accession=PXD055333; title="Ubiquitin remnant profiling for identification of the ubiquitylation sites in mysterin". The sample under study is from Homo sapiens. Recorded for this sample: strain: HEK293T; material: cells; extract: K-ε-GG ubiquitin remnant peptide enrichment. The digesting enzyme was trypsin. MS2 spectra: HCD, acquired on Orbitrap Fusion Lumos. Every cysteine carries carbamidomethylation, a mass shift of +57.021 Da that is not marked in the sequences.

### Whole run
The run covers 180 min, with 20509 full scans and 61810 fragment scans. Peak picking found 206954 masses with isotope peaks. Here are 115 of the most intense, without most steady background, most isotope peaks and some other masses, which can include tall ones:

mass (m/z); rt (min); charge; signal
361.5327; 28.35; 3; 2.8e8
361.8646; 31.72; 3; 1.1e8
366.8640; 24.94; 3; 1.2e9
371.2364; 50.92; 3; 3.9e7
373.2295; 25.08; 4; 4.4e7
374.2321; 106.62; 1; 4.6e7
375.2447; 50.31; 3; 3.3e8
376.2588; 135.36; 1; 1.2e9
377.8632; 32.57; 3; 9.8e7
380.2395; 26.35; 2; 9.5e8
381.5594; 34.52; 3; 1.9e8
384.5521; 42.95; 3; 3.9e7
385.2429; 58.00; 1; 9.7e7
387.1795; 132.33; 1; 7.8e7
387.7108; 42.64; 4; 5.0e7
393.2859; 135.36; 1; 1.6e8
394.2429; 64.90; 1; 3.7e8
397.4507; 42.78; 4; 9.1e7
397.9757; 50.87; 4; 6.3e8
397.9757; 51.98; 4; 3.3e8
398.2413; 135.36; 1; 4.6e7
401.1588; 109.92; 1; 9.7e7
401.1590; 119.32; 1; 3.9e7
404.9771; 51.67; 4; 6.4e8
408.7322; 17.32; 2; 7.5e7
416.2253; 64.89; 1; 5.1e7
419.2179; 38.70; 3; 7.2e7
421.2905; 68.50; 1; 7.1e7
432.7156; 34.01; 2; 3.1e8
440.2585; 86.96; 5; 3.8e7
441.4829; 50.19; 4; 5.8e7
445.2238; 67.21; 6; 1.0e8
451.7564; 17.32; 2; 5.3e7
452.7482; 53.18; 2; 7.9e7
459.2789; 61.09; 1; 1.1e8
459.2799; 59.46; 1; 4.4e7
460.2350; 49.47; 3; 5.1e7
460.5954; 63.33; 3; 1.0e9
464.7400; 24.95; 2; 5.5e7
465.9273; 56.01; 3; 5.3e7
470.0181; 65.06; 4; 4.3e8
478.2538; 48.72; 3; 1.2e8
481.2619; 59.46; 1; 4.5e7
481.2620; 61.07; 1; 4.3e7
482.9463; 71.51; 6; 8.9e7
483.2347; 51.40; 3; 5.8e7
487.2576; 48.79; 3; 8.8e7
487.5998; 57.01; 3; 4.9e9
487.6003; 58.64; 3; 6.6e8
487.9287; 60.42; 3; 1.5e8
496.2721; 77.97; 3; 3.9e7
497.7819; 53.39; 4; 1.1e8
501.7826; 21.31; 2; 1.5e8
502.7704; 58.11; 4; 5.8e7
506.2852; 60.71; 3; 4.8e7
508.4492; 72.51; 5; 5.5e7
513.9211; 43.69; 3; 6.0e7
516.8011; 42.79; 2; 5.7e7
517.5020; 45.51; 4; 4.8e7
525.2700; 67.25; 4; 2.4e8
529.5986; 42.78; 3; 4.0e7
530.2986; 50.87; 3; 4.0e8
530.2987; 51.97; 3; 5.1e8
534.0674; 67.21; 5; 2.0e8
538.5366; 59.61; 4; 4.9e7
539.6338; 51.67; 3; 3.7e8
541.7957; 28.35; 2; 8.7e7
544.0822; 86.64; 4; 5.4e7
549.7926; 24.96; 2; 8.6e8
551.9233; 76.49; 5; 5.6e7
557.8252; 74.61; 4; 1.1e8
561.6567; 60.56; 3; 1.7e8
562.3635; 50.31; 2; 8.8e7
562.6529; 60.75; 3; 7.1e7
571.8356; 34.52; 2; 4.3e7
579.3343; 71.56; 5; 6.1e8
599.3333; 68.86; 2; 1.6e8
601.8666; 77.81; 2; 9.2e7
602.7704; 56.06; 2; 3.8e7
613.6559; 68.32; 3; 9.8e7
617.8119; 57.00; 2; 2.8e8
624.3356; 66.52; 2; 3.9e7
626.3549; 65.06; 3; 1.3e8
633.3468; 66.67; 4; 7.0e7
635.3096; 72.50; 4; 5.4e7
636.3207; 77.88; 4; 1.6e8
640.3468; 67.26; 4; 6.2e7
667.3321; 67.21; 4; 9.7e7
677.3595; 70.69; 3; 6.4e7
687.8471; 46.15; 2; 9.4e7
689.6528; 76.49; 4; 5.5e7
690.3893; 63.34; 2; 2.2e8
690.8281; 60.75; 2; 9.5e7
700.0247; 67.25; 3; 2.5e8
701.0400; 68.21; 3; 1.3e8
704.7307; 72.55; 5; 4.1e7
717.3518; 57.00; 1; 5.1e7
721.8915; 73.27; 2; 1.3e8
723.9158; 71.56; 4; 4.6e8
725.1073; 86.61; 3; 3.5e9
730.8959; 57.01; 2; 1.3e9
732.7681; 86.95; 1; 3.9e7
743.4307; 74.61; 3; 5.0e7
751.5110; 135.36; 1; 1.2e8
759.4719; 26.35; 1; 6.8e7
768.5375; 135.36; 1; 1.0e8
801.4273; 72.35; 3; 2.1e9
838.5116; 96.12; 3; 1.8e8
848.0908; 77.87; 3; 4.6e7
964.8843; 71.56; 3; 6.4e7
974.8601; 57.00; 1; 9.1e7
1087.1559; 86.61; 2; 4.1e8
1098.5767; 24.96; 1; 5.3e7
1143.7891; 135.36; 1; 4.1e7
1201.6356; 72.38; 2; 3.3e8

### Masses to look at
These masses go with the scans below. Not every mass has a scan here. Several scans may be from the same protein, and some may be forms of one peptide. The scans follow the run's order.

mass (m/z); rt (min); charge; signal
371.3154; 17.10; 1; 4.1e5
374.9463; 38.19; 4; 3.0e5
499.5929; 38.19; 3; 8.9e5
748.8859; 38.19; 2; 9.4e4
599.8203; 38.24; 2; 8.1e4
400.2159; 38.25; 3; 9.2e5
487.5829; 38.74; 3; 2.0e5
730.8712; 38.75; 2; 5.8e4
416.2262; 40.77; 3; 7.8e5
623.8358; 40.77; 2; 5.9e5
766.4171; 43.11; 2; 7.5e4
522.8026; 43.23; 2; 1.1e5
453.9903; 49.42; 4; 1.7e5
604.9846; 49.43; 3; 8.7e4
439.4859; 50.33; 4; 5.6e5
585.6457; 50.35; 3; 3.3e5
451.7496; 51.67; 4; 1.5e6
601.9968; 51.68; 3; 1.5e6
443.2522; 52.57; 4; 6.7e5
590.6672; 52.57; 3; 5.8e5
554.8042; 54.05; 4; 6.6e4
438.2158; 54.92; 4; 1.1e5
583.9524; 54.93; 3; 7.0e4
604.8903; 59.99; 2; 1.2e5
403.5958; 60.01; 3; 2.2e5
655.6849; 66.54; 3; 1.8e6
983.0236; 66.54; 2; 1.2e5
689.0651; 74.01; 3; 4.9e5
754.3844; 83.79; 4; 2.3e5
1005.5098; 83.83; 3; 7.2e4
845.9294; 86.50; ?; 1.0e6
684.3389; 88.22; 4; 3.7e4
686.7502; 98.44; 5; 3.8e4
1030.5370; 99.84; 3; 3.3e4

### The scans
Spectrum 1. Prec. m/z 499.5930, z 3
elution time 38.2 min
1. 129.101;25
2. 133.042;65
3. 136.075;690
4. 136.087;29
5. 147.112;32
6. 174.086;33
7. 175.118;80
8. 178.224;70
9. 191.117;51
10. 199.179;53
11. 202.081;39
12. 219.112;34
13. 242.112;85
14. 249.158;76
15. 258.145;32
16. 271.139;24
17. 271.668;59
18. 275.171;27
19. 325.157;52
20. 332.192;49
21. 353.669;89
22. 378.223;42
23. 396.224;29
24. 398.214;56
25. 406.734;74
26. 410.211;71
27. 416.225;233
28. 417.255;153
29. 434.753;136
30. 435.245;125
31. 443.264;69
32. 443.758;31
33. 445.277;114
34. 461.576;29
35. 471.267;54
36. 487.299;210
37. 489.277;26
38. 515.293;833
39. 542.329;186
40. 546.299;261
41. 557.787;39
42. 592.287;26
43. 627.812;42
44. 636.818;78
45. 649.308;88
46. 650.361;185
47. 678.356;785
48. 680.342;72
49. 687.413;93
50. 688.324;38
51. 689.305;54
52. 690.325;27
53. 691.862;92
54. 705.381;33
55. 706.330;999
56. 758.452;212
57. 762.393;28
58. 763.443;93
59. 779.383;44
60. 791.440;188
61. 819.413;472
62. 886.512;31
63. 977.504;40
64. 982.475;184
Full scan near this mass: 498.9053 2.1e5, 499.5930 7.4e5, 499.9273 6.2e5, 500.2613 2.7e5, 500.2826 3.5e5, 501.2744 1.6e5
What each peak is: 175.118 is y1, 417.255 is y2, 546.299 is y3, 706.330 is y4, 353.669 is y4 2+, 819.413 is y5, 410.211 is y5 2+, 982.475 is y6, 416.225 is b4, 515.293 is b5, 678.356 is b6, 791.440 is b7, 396.224 is b7 2+, 688.324 is y4-H2O, 689.305 is y4-NH3, 398.214 is b4-H2O, 487.299 is a5, 650.361 is a6, 763.443 is a7, 133.042 is imm(C(cam)), 136.075 is imm(Y)
Candidates, best first:
1. RGTTVYLCEK[+114.0429]R, very strong
Source protein: Exosome complex exonuclease RRP44 (DIS3, Q9Y2L1)

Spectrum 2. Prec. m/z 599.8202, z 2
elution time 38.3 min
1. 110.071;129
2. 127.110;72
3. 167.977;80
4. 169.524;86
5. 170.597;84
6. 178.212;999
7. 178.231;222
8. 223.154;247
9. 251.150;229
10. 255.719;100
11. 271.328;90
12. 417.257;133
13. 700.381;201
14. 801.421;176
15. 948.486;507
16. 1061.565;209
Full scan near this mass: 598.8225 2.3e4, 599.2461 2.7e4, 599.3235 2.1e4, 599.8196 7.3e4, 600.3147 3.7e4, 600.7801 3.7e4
What each peak is: 417.257 is y2, 700.381 is y5, 801.421 is y6, 948.486 is y7, 1061.565 is y8, 251.150 is b2, 223.154 is a2, 110.071 is imm(H)
Candidates, best first:
1. HLFTPADK[+114.0429]R, very strong
Source protein: Exosome complex exonuclease RRP44 (DIS3, Q9Y2L1)

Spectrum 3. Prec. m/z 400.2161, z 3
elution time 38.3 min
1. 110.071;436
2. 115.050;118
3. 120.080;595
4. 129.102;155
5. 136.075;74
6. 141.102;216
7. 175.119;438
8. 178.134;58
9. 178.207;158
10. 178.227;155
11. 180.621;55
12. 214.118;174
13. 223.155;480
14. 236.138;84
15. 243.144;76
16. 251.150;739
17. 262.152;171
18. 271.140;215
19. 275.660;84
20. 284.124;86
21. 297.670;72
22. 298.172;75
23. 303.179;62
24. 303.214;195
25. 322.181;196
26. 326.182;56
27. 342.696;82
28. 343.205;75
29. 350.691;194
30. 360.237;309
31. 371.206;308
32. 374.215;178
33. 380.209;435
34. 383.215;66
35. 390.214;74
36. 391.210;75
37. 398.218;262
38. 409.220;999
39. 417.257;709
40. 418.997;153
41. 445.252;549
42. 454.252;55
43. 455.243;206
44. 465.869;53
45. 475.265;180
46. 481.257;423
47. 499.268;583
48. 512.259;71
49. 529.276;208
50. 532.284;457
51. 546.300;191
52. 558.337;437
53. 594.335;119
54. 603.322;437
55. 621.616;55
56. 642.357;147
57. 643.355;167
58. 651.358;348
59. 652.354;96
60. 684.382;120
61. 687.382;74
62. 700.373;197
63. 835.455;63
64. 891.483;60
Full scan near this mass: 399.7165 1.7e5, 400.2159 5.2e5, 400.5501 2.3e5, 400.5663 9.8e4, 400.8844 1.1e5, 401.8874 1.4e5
The same neutral mass as scan 2, at another charge and at about the same time. Recurring here: that scan's b2, y2 and y5.
What each peak is: 175.119 is y1, 417.257 is y2, 532.284 is y3, 603.322 is y4, 700.373 is y5, 350.691 is y5 2+, 251.150 is b2, 398.218 is b3, 499.268 is b4, 380.209 is b3-H2O, 481.257 is b4-H2O, 223.155 is a2, 284.124 is int PAD, 110.071 is imm(H), 120.080 is imm(F)
Candidates, best first:
1. HLFTPADK[+114.0429]R, very strong
Source protein: Exosome complex exonuclease RRP44 (DIS3, Q9Y2L1)

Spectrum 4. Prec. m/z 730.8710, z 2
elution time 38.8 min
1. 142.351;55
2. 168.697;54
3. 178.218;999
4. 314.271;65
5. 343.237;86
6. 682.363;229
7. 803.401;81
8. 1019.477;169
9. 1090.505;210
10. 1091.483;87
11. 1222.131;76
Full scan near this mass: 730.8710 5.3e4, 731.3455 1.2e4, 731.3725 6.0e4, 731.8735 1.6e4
What each peak is: 803.401 is y6, 1019.477 is y8, 1090.505 is y9
Candidates, best first:
1. VSAIASEGK[+114.0429]AEER, strong
Source protein: Negative elongation factor B (NELFB, Q8WX92)

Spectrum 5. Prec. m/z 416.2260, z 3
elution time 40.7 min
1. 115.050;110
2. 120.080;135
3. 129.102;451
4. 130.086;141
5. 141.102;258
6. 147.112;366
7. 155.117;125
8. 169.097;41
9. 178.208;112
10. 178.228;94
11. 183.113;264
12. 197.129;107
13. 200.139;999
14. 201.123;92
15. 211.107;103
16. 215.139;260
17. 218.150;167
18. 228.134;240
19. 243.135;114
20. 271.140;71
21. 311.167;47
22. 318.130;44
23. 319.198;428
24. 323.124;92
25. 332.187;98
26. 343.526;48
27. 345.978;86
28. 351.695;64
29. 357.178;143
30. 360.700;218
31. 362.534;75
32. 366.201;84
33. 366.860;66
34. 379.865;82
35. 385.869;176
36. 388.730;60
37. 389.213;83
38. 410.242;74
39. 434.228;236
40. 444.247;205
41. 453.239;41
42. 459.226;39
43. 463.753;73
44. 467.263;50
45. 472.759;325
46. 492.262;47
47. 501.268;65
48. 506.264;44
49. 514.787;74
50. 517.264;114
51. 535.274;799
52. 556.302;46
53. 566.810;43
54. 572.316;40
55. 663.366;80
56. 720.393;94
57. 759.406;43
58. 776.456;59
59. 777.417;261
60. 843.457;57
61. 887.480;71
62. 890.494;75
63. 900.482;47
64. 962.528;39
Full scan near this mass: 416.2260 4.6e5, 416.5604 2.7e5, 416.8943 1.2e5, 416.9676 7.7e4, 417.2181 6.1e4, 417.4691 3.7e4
What each peak is: 147.112 is y1, 218.150 is y2, 319.198 is y3, 434.228 is y4, 535.274 is y5, 777.417 is y6, 389.213 is y6 2+, 890.494 is y7, 566.810 is y9 2+, 228.134 is b2, 357.178 is b3, 129.102 is y1-H2O, 130.086 is y1-NH3, 201.123 is y2-NH3, 517.264 is y5-H2O, 759.406 is y6-H2O, 501.268 is y8-H2O 2+, 211.107 is b2-NH3, 453.239 is b4-NH3, 506.264 is b8-H2O 2+, 200.139 is a2, 215.139 is int LE-CO, 243.135 is int LE, 318.130 is int TDT
Candidates, best first:
1. NLEIK[+114.0429]TDTAK, very strong
Source protein: Exosome complex exonuclease RRP44 (DIS3, Q9Y2L1)

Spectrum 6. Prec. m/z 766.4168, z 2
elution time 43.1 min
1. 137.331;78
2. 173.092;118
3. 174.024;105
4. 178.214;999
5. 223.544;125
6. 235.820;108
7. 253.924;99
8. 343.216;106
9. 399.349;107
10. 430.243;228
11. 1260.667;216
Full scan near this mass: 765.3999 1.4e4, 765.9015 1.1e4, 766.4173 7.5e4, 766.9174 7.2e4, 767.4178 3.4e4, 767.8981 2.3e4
What each peak is: 430.243 is y4, 1260.667 is y10, 173.092 is b2
Candidates, best first:
1. TAVSEKMLK[+114.0429]PTGR, weak
2. TAVSEK[+114.0429]MLKPTGR, weak
The site of the modification is ambiguous.
Source protein: Exosome complex exonuclease RRP44 (DIS3, Q9Y2L1)

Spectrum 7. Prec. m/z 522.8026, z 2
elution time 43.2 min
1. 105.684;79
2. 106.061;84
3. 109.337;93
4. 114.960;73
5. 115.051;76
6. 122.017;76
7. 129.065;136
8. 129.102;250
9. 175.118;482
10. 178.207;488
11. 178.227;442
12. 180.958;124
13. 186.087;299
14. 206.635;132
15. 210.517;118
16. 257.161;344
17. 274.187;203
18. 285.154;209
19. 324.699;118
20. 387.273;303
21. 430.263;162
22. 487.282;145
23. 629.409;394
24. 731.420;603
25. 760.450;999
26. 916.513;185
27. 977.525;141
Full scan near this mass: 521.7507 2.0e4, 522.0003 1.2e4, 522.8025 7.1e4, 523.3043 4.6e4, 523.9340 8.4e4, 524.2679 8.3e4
What each peak is: 175.118 is y1, 274.187 is y2, 387.273 is y3, 629.409 is y4, 760.450 is y5, 430.263 is y6 2+, 487.282 is y8 2+, 129.065 is b2, 186.087 is b3, 285.154 is b4, 257.161 is y2-NH3, 115.051 is int GG
Candidates, best first:
1. AGGVMK[+114.0429]IVR, very strong
Source protein: Exosome complex exonuclease RRP44 (DIS3, Q9Y2L1)

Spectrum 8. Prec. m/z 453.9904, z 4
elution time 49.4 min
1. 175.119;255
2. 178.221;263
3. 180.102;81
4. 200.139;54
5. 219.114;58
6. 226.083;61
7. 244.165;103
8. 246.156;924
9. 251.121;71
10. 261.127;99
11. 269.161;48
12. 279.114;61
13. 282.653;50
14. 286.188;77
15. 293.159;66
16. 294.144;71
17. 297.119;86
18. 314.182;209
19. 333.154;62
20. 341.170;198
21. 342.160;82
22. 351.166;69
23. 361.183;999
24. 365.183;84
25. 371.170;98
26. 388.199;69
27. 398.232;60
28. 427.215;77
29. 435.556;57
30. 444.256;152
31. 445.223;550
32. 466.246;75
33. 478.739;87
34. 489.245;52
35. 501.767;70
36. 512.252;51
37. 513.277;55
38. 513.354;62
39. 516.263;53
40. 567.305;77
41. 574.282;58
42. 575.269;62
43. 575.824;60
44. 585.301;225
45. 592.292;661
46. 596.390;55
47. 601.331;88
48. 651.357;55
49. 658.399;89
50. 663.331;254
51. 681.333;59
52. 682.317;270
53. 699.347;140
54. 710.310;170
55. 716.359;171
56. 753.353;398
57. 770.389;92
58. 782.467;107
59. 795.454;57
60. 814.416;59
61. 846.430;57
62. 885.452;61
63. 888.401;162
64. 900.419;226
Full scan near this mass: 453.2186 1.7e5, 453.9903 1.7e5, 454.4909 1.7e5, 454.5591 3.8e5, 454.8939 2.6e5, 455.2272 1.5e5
What each peak is: 175.119 is y1, 658.399 is y4, 795.454 is y5, 398.232 is y5 2+, 575.824 is y8 2+, 261.127 is b2, 489.245 is b4, 567.305 is y8-NH3 2+
Candidates, best first:
1. IM[+15.9949]LDSSNLQHQK[+114.0429]IR, strong
Source protein: Exosome complex exonuclease RRP44 (DIS3, Q9Y2L1)

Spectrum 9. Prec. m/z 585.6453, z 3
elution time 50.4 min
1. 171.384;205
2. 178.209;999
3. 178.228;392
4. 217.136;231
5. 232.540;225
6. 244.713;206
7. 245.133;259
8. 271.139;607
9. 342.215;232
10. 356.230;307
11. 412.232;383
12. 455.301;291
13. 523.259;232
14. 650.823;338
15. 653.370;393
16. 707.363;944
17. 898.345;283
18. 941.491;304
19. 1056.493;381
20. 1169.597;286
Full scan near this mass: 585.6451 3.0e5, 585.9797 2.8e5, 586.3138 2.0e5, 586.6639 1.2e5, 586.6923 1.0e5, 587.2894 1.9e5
What each peak is: 412.232 is y3, 653.370 is y5, 941.491 is y8, 1169.597 is y10, 650.823 is y11 2+, 707.363 is y12 2+, 342.215 is b2, 455.301 is b3, 523.259 is y4-NH3, 217.136 is int IM-CO, 245.133 is int IM, 356.230 is int K[+114.0429]I
Candidates, best first:
1. VK[+114.0429]IMLDSSNLQHQK, very strong
Source protein: Exosome complex exonuclease RRP44 (DIS3, Q9Y2L1)

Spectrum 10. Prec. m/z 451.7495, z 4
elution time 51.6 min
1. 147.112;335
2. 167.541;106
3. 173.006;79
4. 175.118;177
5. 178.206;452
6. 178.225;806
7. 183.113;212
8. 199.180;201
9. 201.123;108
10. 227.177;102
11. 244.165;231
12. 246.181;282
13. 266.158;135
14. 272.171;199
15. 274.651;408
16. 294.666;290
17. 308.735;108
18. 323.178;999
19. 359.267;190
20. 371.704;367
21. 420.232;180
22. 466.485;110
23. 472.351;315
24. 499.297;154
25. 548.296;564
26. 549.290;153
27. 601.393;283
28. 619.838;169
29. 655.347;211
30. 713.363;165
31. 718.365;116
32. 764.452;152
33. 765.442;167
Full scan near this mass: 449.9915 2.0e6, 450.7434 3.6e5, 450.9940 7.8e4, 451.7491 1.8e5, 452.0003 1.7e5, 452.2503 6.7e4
What each peak is: 147.112 is y1, 246.181 is y2, 359.267 is y3, 472.351 is y4, 601.393 is y5, 764.452 is y6, 548.296 is b4, 274.651 is b4 2+, 323.178 is b5 2+, 371.704 is b6 2+, 420.232 is b7 2+, 619.838 is y11-H2O 2+, 199.180 is int IL-CO, 227.177 is int IL
Candidates, best first:
1. K[+114.0429]HPAPPPSNYEILVK, very strong
Source protein: Exosome complex exonuclease RRP44 (DIS3, Q9Y2L1)

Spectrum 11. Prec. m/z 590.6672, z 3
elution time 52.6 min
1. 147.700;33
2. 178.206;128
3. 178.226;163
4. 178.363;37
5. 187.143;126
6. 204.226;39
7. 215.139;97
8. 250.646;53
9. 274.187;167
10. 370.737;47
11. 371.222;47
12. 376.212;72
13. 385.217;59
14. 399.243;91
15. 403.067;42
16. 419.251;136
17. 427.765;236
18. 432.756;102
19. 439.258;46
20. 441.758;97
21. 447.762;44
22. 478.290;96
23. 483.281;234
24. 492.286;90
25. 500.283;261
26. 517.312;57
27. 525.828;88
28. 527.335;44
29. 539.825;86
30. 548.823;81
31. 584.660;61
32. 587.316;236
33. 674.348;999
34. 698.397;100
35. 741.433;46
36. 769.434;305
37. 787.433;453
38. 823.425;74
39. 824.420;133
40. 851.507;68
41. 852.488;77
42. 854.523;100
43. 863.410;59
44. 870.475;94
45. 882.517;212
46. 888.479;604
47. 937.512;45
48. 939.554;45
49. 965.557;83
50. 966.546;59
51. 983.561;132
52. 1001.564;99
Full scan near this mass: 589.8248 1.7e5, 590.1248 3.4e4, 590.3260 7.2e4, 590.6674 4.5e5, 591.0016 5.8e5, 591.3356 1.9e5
What each peak is: 274.187 is y2, 500.283 is y4, 250.646 is y4 2+, 587.316 is y5, 674.348 is y6, 787.433 is y7, 888.479 is y8, 1001.564 is y9, 698.397 is b5, 769.434 is b6, 385.217 is b6 2+, 882.517 is b7, 441.758 is b7 2+, 983.561 is b8, 492.286 is b8 2+, 548.823 is b9 2+, 870.475 is y8-H2O, 376.212 is b6-H2O 2+, 432.756 is b7-H2O 2+, 965.557 is b8-H2O, 966.546 is b8-NH3, 483.281 is b8-H2O 2+, 539.825 is b9-H2O 2+, 741.433 is a6, 854.523 is a7, 584.660 is prec-H2O 3+, 187.143 is int LT-CO, 215.139 is int LT
Candidates, best first:
1. RIEK[+114.0429]GALTLSSPEVR, very strong
Source protein: Exosome complex exonuclease RRP44 (DIS3, Q9Y2L1)

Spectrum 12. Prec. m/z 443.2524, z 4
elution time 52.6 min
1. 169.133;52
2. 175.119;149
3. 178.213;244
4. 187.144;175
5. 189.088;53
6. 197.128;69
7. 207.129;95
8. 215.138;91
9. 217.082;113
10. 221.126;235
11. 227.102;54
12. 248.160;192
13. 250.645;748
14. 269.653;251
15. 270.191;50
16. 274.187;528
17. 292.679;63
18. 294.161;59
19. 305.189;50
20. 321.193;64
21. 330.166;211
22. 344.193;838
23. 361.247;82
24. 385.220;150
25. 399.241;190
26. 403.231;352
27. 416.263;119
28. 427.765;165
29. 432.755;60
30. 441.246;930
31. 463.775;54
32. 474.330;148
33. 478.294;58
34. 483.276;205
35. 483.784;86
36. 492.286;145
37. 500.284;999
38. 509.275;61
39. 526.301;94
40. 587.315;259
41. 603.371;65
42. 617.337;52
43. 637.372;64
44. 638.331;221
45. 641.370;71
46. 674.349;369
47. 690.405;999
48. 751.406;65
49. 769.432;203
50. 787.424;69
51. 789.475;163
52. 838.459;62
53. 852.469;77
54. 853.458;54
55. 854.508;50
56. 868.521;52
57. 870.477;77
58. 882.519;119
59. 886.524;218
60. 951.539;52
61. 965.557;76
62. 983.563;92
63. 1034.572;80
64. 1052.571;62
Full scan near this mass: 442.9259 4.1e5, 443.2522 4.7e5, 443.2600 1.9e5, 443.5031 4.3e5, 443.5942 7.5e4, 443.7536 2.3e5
Same neutral mass as scan 11, at another charge and at about the same time. The peaks in common include scan 11's b8, b8 2+, y2, y4, y4 2+, y5, y6 and y7.
What each peak is: 175.119 is y1, 274.187 is y2, 403.231 is y3, 500.284 is y4, 250.645 is y4 2+, 587.315 is y5, 294.161 is y5 2+, 674.349 is y6, 787.424 is y7, 270.191 is b2, 399.241 is b3, 641.370 is b4, 321.193 is b4 2+, 769.432 is b6, 385.220 is b6 2+, 882.519 is b7, 983.563 is b8, 492.286 is b8 2+, 870.477 is y8-H2O, 432.755 is b7-H2O 2+, 965.557 is b8-H2O, 483.276 is b8-H2O 2+, 187.144 is int LT-CO, 197.128 is int LT-H2O, 215.138 is int LT, 227.102 is int PE
Candidates, best first:
1. RIEK[+114.0429]GALTLSSPEVR, very strong
Source protein: Exosome complex exonuclease RRP44 (DIS3, Q9Y2L1)

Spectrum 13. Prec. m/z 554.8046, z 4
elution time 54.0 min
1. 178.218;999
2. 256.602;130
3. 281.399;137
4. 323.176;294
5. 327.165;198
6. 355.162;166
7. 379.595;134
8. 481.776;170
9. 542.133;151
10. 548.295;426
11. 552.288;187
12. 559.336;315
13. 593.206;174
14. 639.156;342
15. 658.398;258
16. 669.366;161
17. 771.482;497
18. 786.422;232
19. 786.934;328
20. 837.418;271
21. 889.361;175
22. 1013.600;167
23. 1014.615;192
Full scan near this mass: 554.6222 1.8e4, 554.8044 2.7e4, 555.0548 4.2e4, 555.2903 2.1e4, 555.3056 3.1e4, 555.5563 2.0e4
What each peak is: 559.336 is y4, 658.398 is y5, 771.482 is y6, 1013.600 is y8, 786.422 is y13 2+, 548.295 is b4, 323.176 is b5 2+
Candidates, best first:
1. K[+114.0429]HPAPPPSNYEILVK[+114.0429]AAR, weak
Source protein: Exosome complex exonuclease RRP44 (DIS3, Q9Y2L1), if the peptide is right

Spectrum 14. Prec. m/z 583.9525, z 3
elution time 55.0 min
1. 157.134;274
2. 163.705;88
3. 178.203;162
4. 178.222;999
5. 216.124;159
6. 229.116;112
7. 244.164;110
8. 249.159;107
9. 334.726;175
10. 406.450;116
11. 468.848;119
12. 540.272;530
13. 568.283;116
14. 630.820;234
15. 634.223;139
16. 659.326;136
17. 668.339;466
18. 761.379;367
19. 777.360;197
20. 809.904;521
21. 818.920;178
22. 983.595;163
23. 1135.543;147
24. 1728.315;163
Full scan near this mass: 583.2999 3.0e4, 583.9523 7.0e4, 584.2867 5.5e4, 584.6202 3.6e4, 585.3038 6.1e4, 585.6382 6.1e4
What each peak is: 777.360 is y5, 1135.543 is y8, 568.283 is y8 2+, 668.339 is y10 2+, 761.379 is y11 2+, 809.904 is y12 2+, 540.272 is y12 3+, 659.326 is y10-H2O 2+
Candidates, best first:
1. MPWSITEKDMK[+114.0429]NR, strong
Source protein: Exosome complex exonuclease RRP44 (DIS3, Q9Y2L1)

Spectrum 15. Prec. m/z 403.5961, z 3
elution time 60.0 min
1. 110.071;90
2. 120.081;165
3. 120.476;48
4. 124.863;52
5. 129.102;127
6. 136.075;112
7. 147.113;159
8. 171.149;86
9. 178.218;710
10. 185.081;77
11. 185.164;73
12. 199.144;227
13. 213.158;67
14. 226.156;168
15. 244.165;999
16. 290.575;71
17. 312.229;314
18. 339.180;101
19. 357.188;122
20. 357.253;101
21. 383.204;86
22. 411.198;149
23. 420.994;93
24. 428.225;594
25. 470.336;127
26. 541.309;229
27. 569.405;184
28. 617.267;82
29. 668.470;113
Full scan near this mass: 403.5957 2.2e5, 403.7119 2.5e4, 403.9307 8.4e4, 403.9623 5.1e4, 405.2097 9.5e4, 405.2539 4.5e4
What each peak is: 147.113 is y1, 244.165 is y2, 357.253 is y3, 470.336 is y4, 569.405 is y5, 668.470 is y6, 357.188 is b2, 428.225 is b3, 541.309 is b4, 129.102 is y1-H2O, 226.156 is y2-H2O, 339.180 is b2-H2O, 411.198 is b3-NH3, 171.149 is int VV-CO, 185.164 is int IV-CO, 199.144 is int VV, 213.158 is int IV, 312.229 is int IVV
Candidates, best first:
1. K[+114.0429]NAIVVLIPK, very strong
Source protein: Exosome complex exonuclease RRP44 (DIS3, Q9Y2L1)

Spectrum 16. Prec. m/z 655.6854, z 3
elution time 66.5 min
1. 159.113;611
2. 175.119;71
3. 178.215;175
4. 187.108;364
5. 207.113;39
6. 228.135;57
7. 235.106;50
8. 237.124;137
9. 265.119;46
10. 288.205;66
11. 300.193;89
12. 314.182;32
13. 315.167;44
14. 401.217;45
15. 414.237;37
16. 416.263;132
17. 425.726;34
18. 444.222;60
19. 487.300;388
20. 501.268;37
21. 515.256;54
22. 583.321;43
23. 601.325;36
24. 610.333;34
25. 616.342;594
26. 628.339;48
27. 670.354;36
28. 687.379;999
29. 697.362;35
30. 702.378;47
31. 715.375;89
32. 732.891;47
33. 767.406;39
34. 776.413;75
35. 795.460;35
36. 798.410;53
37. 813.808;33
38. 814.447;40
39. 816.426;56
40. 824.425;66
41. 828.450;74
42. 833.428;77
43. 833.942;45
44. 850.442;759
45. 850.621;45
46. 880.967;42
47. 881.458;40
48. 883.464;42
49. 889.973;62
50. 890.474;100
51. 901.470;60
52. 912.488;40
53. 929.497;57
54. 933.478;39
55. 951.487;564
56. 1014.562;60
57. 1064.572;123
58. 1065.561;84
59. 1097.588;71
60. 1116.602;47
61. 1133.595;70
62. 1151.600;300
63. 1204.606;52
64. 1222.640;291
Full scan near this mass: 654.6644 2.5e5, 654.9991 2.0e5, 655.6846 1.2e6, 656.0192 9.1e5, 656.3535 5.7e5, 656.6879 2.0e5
What each peak is: 175.119 is y1, 288.205 is y2, 416.263 is y3, 487.300 is y4, 616.342 is y5, 687.379 is y6, 850.442 is y7, 425.726 is y7 2+, 951.487 is y8, 1064.572 is y9, 1151.600 is y10, 1222.640 is y11, 732.891 is y12 2+, 776.413 is y13 2+, 833.428 is y14 2+, 889.973 is y15 2+, 187.108 is b2, 300.193 is b3, 414.237 is b4, 501.268 is b5, 814.447 is b7, 901.470 is b8, 1014.562 is b9, 670.354 is y6-NH3, 933.478 is y8-H2O, 1133.595 is y10-H2O, 767.406 is y13-H2O 2+, 824.425 is y14-H2O 2+, 880.967 is y15-H2O 2+, 881.458 is y15-NH3 2+, 883.464 is b8-H2O, 1097.588 is b10-H2O, 159.113 is a2, 207.113 is int YA-CO, 228.135 is int IN, 235.106 is int YA, 237.124 is int TY-CO, 265.119 is int TY, 314.182 is int K[+114.0429]A, 315.167 is int INS, 401.217 is int SK[+114.0429]A, 444.222 is int NSK[+114.0429], 515.256 is int NSK[+114.0429]A, 890.474 is y15 2+ isotope
Candidates, best first:
1. SVINSK[+114.0429]ASLTYAEAQLR, very strong
Source protein: Exosome complex exonuclease RRP44 (DIS3, Q9Y2L1)

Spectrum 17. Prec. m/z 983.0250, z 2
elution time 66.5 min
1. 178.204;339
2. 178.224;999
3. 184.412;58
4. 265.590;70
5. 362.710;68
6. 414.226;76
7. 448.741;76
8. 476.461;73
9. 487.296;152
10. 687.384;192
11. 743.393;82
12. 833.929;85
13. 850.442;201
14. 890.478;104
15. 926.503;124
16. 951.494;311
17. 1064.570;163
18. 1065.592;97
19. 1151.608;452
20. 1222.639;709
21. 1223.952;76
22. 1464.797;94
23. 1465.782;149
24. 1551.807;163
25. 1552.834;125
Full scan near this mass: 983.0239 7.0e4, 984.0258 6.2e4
Same neutral mass as scan 16, at another charge and at about the same time. The peaks in common include that scan's y4, y6, y7, y8, y9, y10 and y11.
What each peak is: 487.296 is y4, 687.384 is y6, 850.442 is y7, 951.494 is y8, 1064.570 is y9, 1151.608 is y10, 1222.639 is y11, 1464.797 is y12, 1551.807 is y13, 743.393 is b6
Candidates, best first:
1. SVINSK[+114.0429]ASLTYAEAQLR, very strong
Source protein: Exosome complex exonuclease RRP44 (DIS3, Q9Y2L1)

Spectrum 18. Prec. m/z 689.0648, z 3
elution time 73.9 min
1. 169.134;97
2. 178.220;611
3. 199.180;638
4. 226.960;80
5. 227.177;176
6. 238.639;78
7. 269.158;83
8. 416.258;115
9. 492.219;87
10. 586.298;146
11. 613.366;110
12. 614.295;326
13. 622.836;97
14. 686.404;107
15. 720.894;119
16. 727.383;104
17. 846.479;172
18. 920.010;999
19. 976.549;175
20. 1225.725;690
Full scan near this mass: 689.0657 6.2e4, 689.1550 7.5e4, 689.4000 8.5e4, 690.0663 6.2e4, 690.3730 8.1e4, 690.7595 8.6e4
What each peak is: 1225.725 is y10, 613.366 is y10 2+, 846.479 is y14 2+, 920.010 is y15 2+, 976.549 is y16 2+, 227.177 is b2, 727.383 is b6, 199.180 is a2
Candidates, best first:
1. IIFSEHLPLSK[+114.0429]LQQGIK, moderate
2. IIFSEHLPLSKLQQGIK[+114.0429], very weak
The site of the modification is ambiguous.
Source protein: Exosome complex exonuclease RRP44 (DIS3, Q9Y2L1)

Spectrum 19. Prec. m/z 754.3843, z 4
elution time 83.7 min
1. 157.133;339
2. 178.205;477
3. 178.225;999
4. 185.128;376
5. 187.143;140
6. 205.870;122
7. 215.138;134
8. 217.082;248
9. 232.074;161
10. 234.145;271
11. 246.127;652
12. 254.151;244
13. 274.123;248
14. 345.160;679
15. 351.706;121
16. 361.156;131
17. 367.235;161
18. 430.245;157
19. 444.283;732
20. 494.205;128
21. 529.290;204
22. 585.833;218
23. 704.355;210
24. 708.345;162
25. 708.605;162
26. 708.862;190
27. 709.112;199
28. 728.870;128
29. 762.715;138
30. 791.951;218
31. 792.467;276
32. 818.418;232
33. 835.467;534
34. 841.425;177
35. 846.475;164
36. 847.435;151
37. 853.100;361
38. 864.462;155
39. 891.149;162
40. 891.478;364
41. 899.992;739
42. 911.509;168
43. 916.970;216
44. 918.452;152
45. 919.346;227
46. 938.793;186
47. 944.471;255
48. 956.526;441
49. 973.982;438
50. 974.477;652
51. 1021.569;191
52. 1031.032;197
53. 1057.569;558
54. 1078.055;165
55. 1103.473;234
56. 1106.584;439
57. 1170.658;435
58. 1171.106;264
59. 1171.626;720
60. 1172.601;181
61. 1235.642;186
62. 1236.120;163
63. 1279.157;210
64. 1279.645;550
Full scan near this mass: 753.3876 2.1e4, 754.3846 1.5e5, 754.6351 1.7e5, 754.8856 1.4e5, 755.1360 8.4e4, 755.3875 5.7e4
What each peak is: 234.145 is y2, 444.283 is y4, 1057.569 is y9, 529.290 is y9 2+, 1170.658 is y10, 585.833 is y10 2+, 791.951 is y13 2+, 835.467 is y14 2+, 899.992 is y15 2+, 956.526 is y16 2+, 1106.584 is y19 2+, 1171.106 is y20 2+, 1235.642 is y21 2+, 1279.157 is y22 2+, 853.100 is y22 3+, 185.128 is b2, 345.160 is b3, 1103.473 is b10, 891.478 is y15-NH3 2+, 157.133 is a2, 217.082 is int SE, 232.074 is int AC, 246.127 is int CL-CO, 274.123 is int CL, 361.156 is int CLS
Candidates, best first:
1. LACLSEEGNEIESGK[+114.0429]IIFSEHLPLSK, very strong
Source protein: Exosome complex exonuclease RRP44 (DIS3, Q9Y2L1)

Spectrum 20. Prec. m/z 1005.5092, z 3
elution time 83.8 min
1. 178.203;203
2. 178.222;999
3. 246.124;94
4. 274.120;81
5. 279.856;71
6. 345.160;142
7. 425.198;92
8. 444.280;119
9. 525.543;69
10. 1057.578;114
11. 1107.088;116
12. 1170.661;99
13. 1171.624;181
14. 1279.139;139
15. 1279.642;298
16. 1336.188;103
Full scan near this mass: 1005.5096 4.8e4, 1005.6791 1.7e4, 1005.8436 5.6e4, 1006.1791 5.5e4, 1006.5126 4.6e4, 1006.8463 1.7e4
The same neutral mass as scan 19, at another charge and at about the same time. Shared peaks include that scan's b3, y4, y9, y10 and y22 2+.
What each peak is: 444.280 is y4, 1057.578 is y9, 1170.661 is y10, 1279.139 is y22 2+, 345.160 is b3, 1279.642 is y22 2+ isotope
Candidates, best first:
1. LACLSEEGNEIESGK[+114.0429]IIFSEHLPLSK, weak
Source protein: Exosome complex exonuclease RRP44 (DIS3, Q9Y2L1), if the peptide is right

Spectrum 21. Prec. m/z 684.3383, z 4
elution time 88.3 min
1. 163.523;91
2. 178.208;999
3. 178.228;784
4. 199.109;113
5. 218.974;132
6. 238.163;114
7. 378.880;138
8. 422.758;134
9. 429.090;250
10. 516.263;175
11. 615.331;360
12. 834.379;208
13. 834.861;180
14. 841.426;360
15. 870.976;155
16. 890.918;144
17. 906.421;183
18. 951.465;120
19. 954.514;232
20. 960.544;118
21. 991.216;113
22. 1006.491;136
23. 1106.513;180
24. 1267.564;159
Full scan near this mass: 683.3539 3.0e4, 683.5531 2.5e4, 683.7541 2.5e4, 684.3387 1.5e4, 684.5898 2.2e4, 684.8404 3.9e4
What each peak is: 906.421 is y6, 1106.513 is y8, 834.379 is y13 2+, 890.918 is y14 2+, 516.263 is b4, 615.331 is b5, 841.426 is b7, 954.514 is b8
Candidates, best first:
1. RIDMVPELLSSNLCSLK[+114.0429]CDVDR, strong
Source protein: Exosome complex exonuclease RRP44 (DIS3, Q9Y2L1)

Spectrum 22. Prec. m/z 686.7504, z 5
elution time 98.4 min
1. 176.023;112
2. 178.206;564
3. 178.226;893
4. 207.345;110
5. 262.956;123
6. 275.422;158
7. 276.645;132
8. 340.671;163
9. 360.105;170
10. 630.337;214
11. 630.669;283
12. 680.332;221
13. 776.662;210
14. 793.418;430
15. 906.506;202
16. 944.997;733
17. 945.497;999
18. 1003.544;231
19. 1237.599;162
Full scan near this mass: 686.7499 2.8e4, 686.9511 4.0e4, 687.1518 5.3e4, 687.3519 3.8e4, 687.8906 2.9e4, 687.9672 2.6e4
What each peak is: 944.997 is y15 2+, 630.337 is y15 3+, 276.645 is b5 2+, 680.332 is b6, 340.671 is b6 2+, 793.418 is b7, 906.506 is b8, 360.105 is int DDE, 630.669 is y15 3+ isotope, 945.497 is y15 2+ isotope
Candidates, best first:
1. DKPNPQLIYDDEIPSLK[+114.0429]IEDTVFHVFDK, weak
2. DKPNPQLIYDDEIPSLKIEDTVFHVFDK[+114.0429], very weak
The site of the modification is ambiguous.
Source protein: Exosome complex exonuclease RRP44 (DIS3, Q9Y2L1), if the peptide is right

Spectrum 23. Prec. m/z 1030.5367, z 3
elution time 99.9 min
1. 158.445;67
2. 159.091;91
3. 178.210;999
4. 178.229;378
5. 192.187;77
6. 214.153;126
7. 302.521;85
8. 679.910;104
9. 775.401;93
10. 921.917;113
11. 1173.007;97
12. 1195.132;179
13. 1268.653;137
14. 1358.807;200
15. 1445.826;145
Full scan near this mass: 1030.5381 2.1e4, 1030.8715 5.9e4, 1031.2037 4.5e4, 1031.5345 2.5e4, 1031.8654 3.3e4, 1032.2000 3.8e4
What each peak is: 1358.807 is y10, 679.910 is y10 2+, 1445.826 is y11, 214.153 is a2, 159.091 is imm(W)
Candidates, best first:
1. QIWQDNQALFGDEVSPLLK[+114.0429]QYILEK, weak
2. QIWQDNQALFGDEVSPLLKQYILEK[+114.0429], very weak
The site of the modification is ambiguous.
Source protein: Negative elongation factor B (NELFB, Q8WX92), if the peptide is right

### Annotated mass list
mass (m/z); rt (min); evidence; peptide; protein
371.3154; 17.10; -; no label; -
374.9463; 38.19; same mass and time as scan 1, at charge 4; RGTTVYLCEK[+114.0429]R; DIS3
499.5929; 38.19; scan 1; RGTTVYLCEK[+114.0429]R; DIS3
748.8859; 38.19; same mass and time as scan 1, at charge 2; RGTTVYLCEK[+114.0429]R; DIS3
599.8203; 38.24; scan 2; HLFTPADK[+114.0429]R; DIS3
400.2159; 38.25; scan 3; HLFTPADK[+114.0429]R; DIS3
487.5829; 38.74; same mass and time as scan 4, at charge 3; VSAIASEGK[+114.0429]AEER; NELFB
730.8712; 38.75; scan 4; VSAIASEGK[+114.0429]AEER; NELFB
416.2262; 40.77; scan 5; NLEIK[+114.0429]TDTAK; DIS3
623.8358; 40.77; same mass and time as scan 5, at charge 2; NLEIK[+114.0429]TDTAK; DIS3
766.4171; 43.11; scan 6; TAVSEKMLK[+114.0429]PTGR (site uncertain); DIS3
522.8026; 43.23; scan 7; AGGVMK[+114.0429]IVR; DIS3
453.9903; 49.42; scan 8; IM[+15.9949]LDSSNLQHQK[+114.0429]IR; DIS3
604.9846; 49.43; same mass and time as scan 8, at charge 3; IM[+15.9949]LDSSNLQHQK[+114.0429]IR; DIS3
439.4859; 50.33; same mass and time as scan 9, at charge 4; VK[+114.0429]IMLDSSNLQHQK; DIS3
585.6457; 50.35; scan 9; VK[+114.0429]IMLDSSNLQHQK; DIS3
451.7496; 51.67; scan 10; K[+114.0429]HPAPPPSNYEILVK; DIS3
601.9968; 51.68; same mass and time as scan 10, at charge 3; K[+114.0429]HPAPPPSNYEILVK; DIS3
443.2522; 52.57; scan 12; RIEK[+114.0429]GALTLSSPEVR; DIS3
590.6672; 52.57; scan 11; RIEK[+114.0429]GALTLSSPEVR; DIS3
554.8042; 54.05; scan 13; K[+114.0429]HPAPPPSNYEILVK[+114.0429]AAR (only a guess); DIS3, if the peptide is right
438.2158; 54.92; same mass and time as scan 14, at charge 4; MPWSITEKDMK[+114.0429]NR; DIS3
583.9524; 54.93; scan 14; MPWSITEKDMK[+114.0429]NR; DIS3
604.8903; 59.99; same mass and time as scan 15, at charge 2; K[+114.0429]NAIVVLIPK; DIS3
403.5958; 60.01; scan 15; K[+114.0429]NAIVVLIPK; DIS3
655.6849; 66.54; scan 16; SVINSK[+114.0429]ASLTYAEAQLR; DIS3
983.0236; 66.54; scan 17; SVINSK[+114.0429]ASLTYAEAQLR; DIS3
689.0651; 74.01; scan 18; IIFSEHLPLSK[+114.0429]LQQGIK (site uncertain); DIS3
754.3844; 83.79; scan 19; LACLSEEGNEIESGK[+114.0429]IIFSEHLPLSK; DIS3
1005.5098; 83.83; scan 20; LACLSEEGNEIESGK[+114.0429]IIFSEHLPLSK (uncertain); DIS3, if the peptide is right
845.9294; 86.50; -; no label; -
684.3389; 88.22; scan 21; RIDMVPELLSSNLCSLK[+114.0429]CDVDR; DIS3
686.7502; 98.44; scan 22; DKPNPQLIYDDEIPSLK[+114.0429]IEDTVFHVFDK (uncertain); DIS3, if the peptide is right
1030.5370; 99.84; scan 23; QIWQDNQALFGDEVSPLLK[+114.0429]QYILEK (only a guess); NELFB, if the peptide is right

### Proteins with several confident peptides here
- Scans 1, 2, 3, 5, 6, 7, 8, 9, 10, 11, 12, 14, 15, 16, 17, 18, 19 and 21: 15 peptides of Exosome complex exonuclease RRP44 (DIS3, Q9Y2L1). These scans cover residues 13-21, 211-242, 332-344, 371-379, 455-467, 526-557, 580-596, 624-638, 690-704, 710-719, 857-866 and 909-924 of its 958 residues. Scans 13, 20 and 22 may belong here too.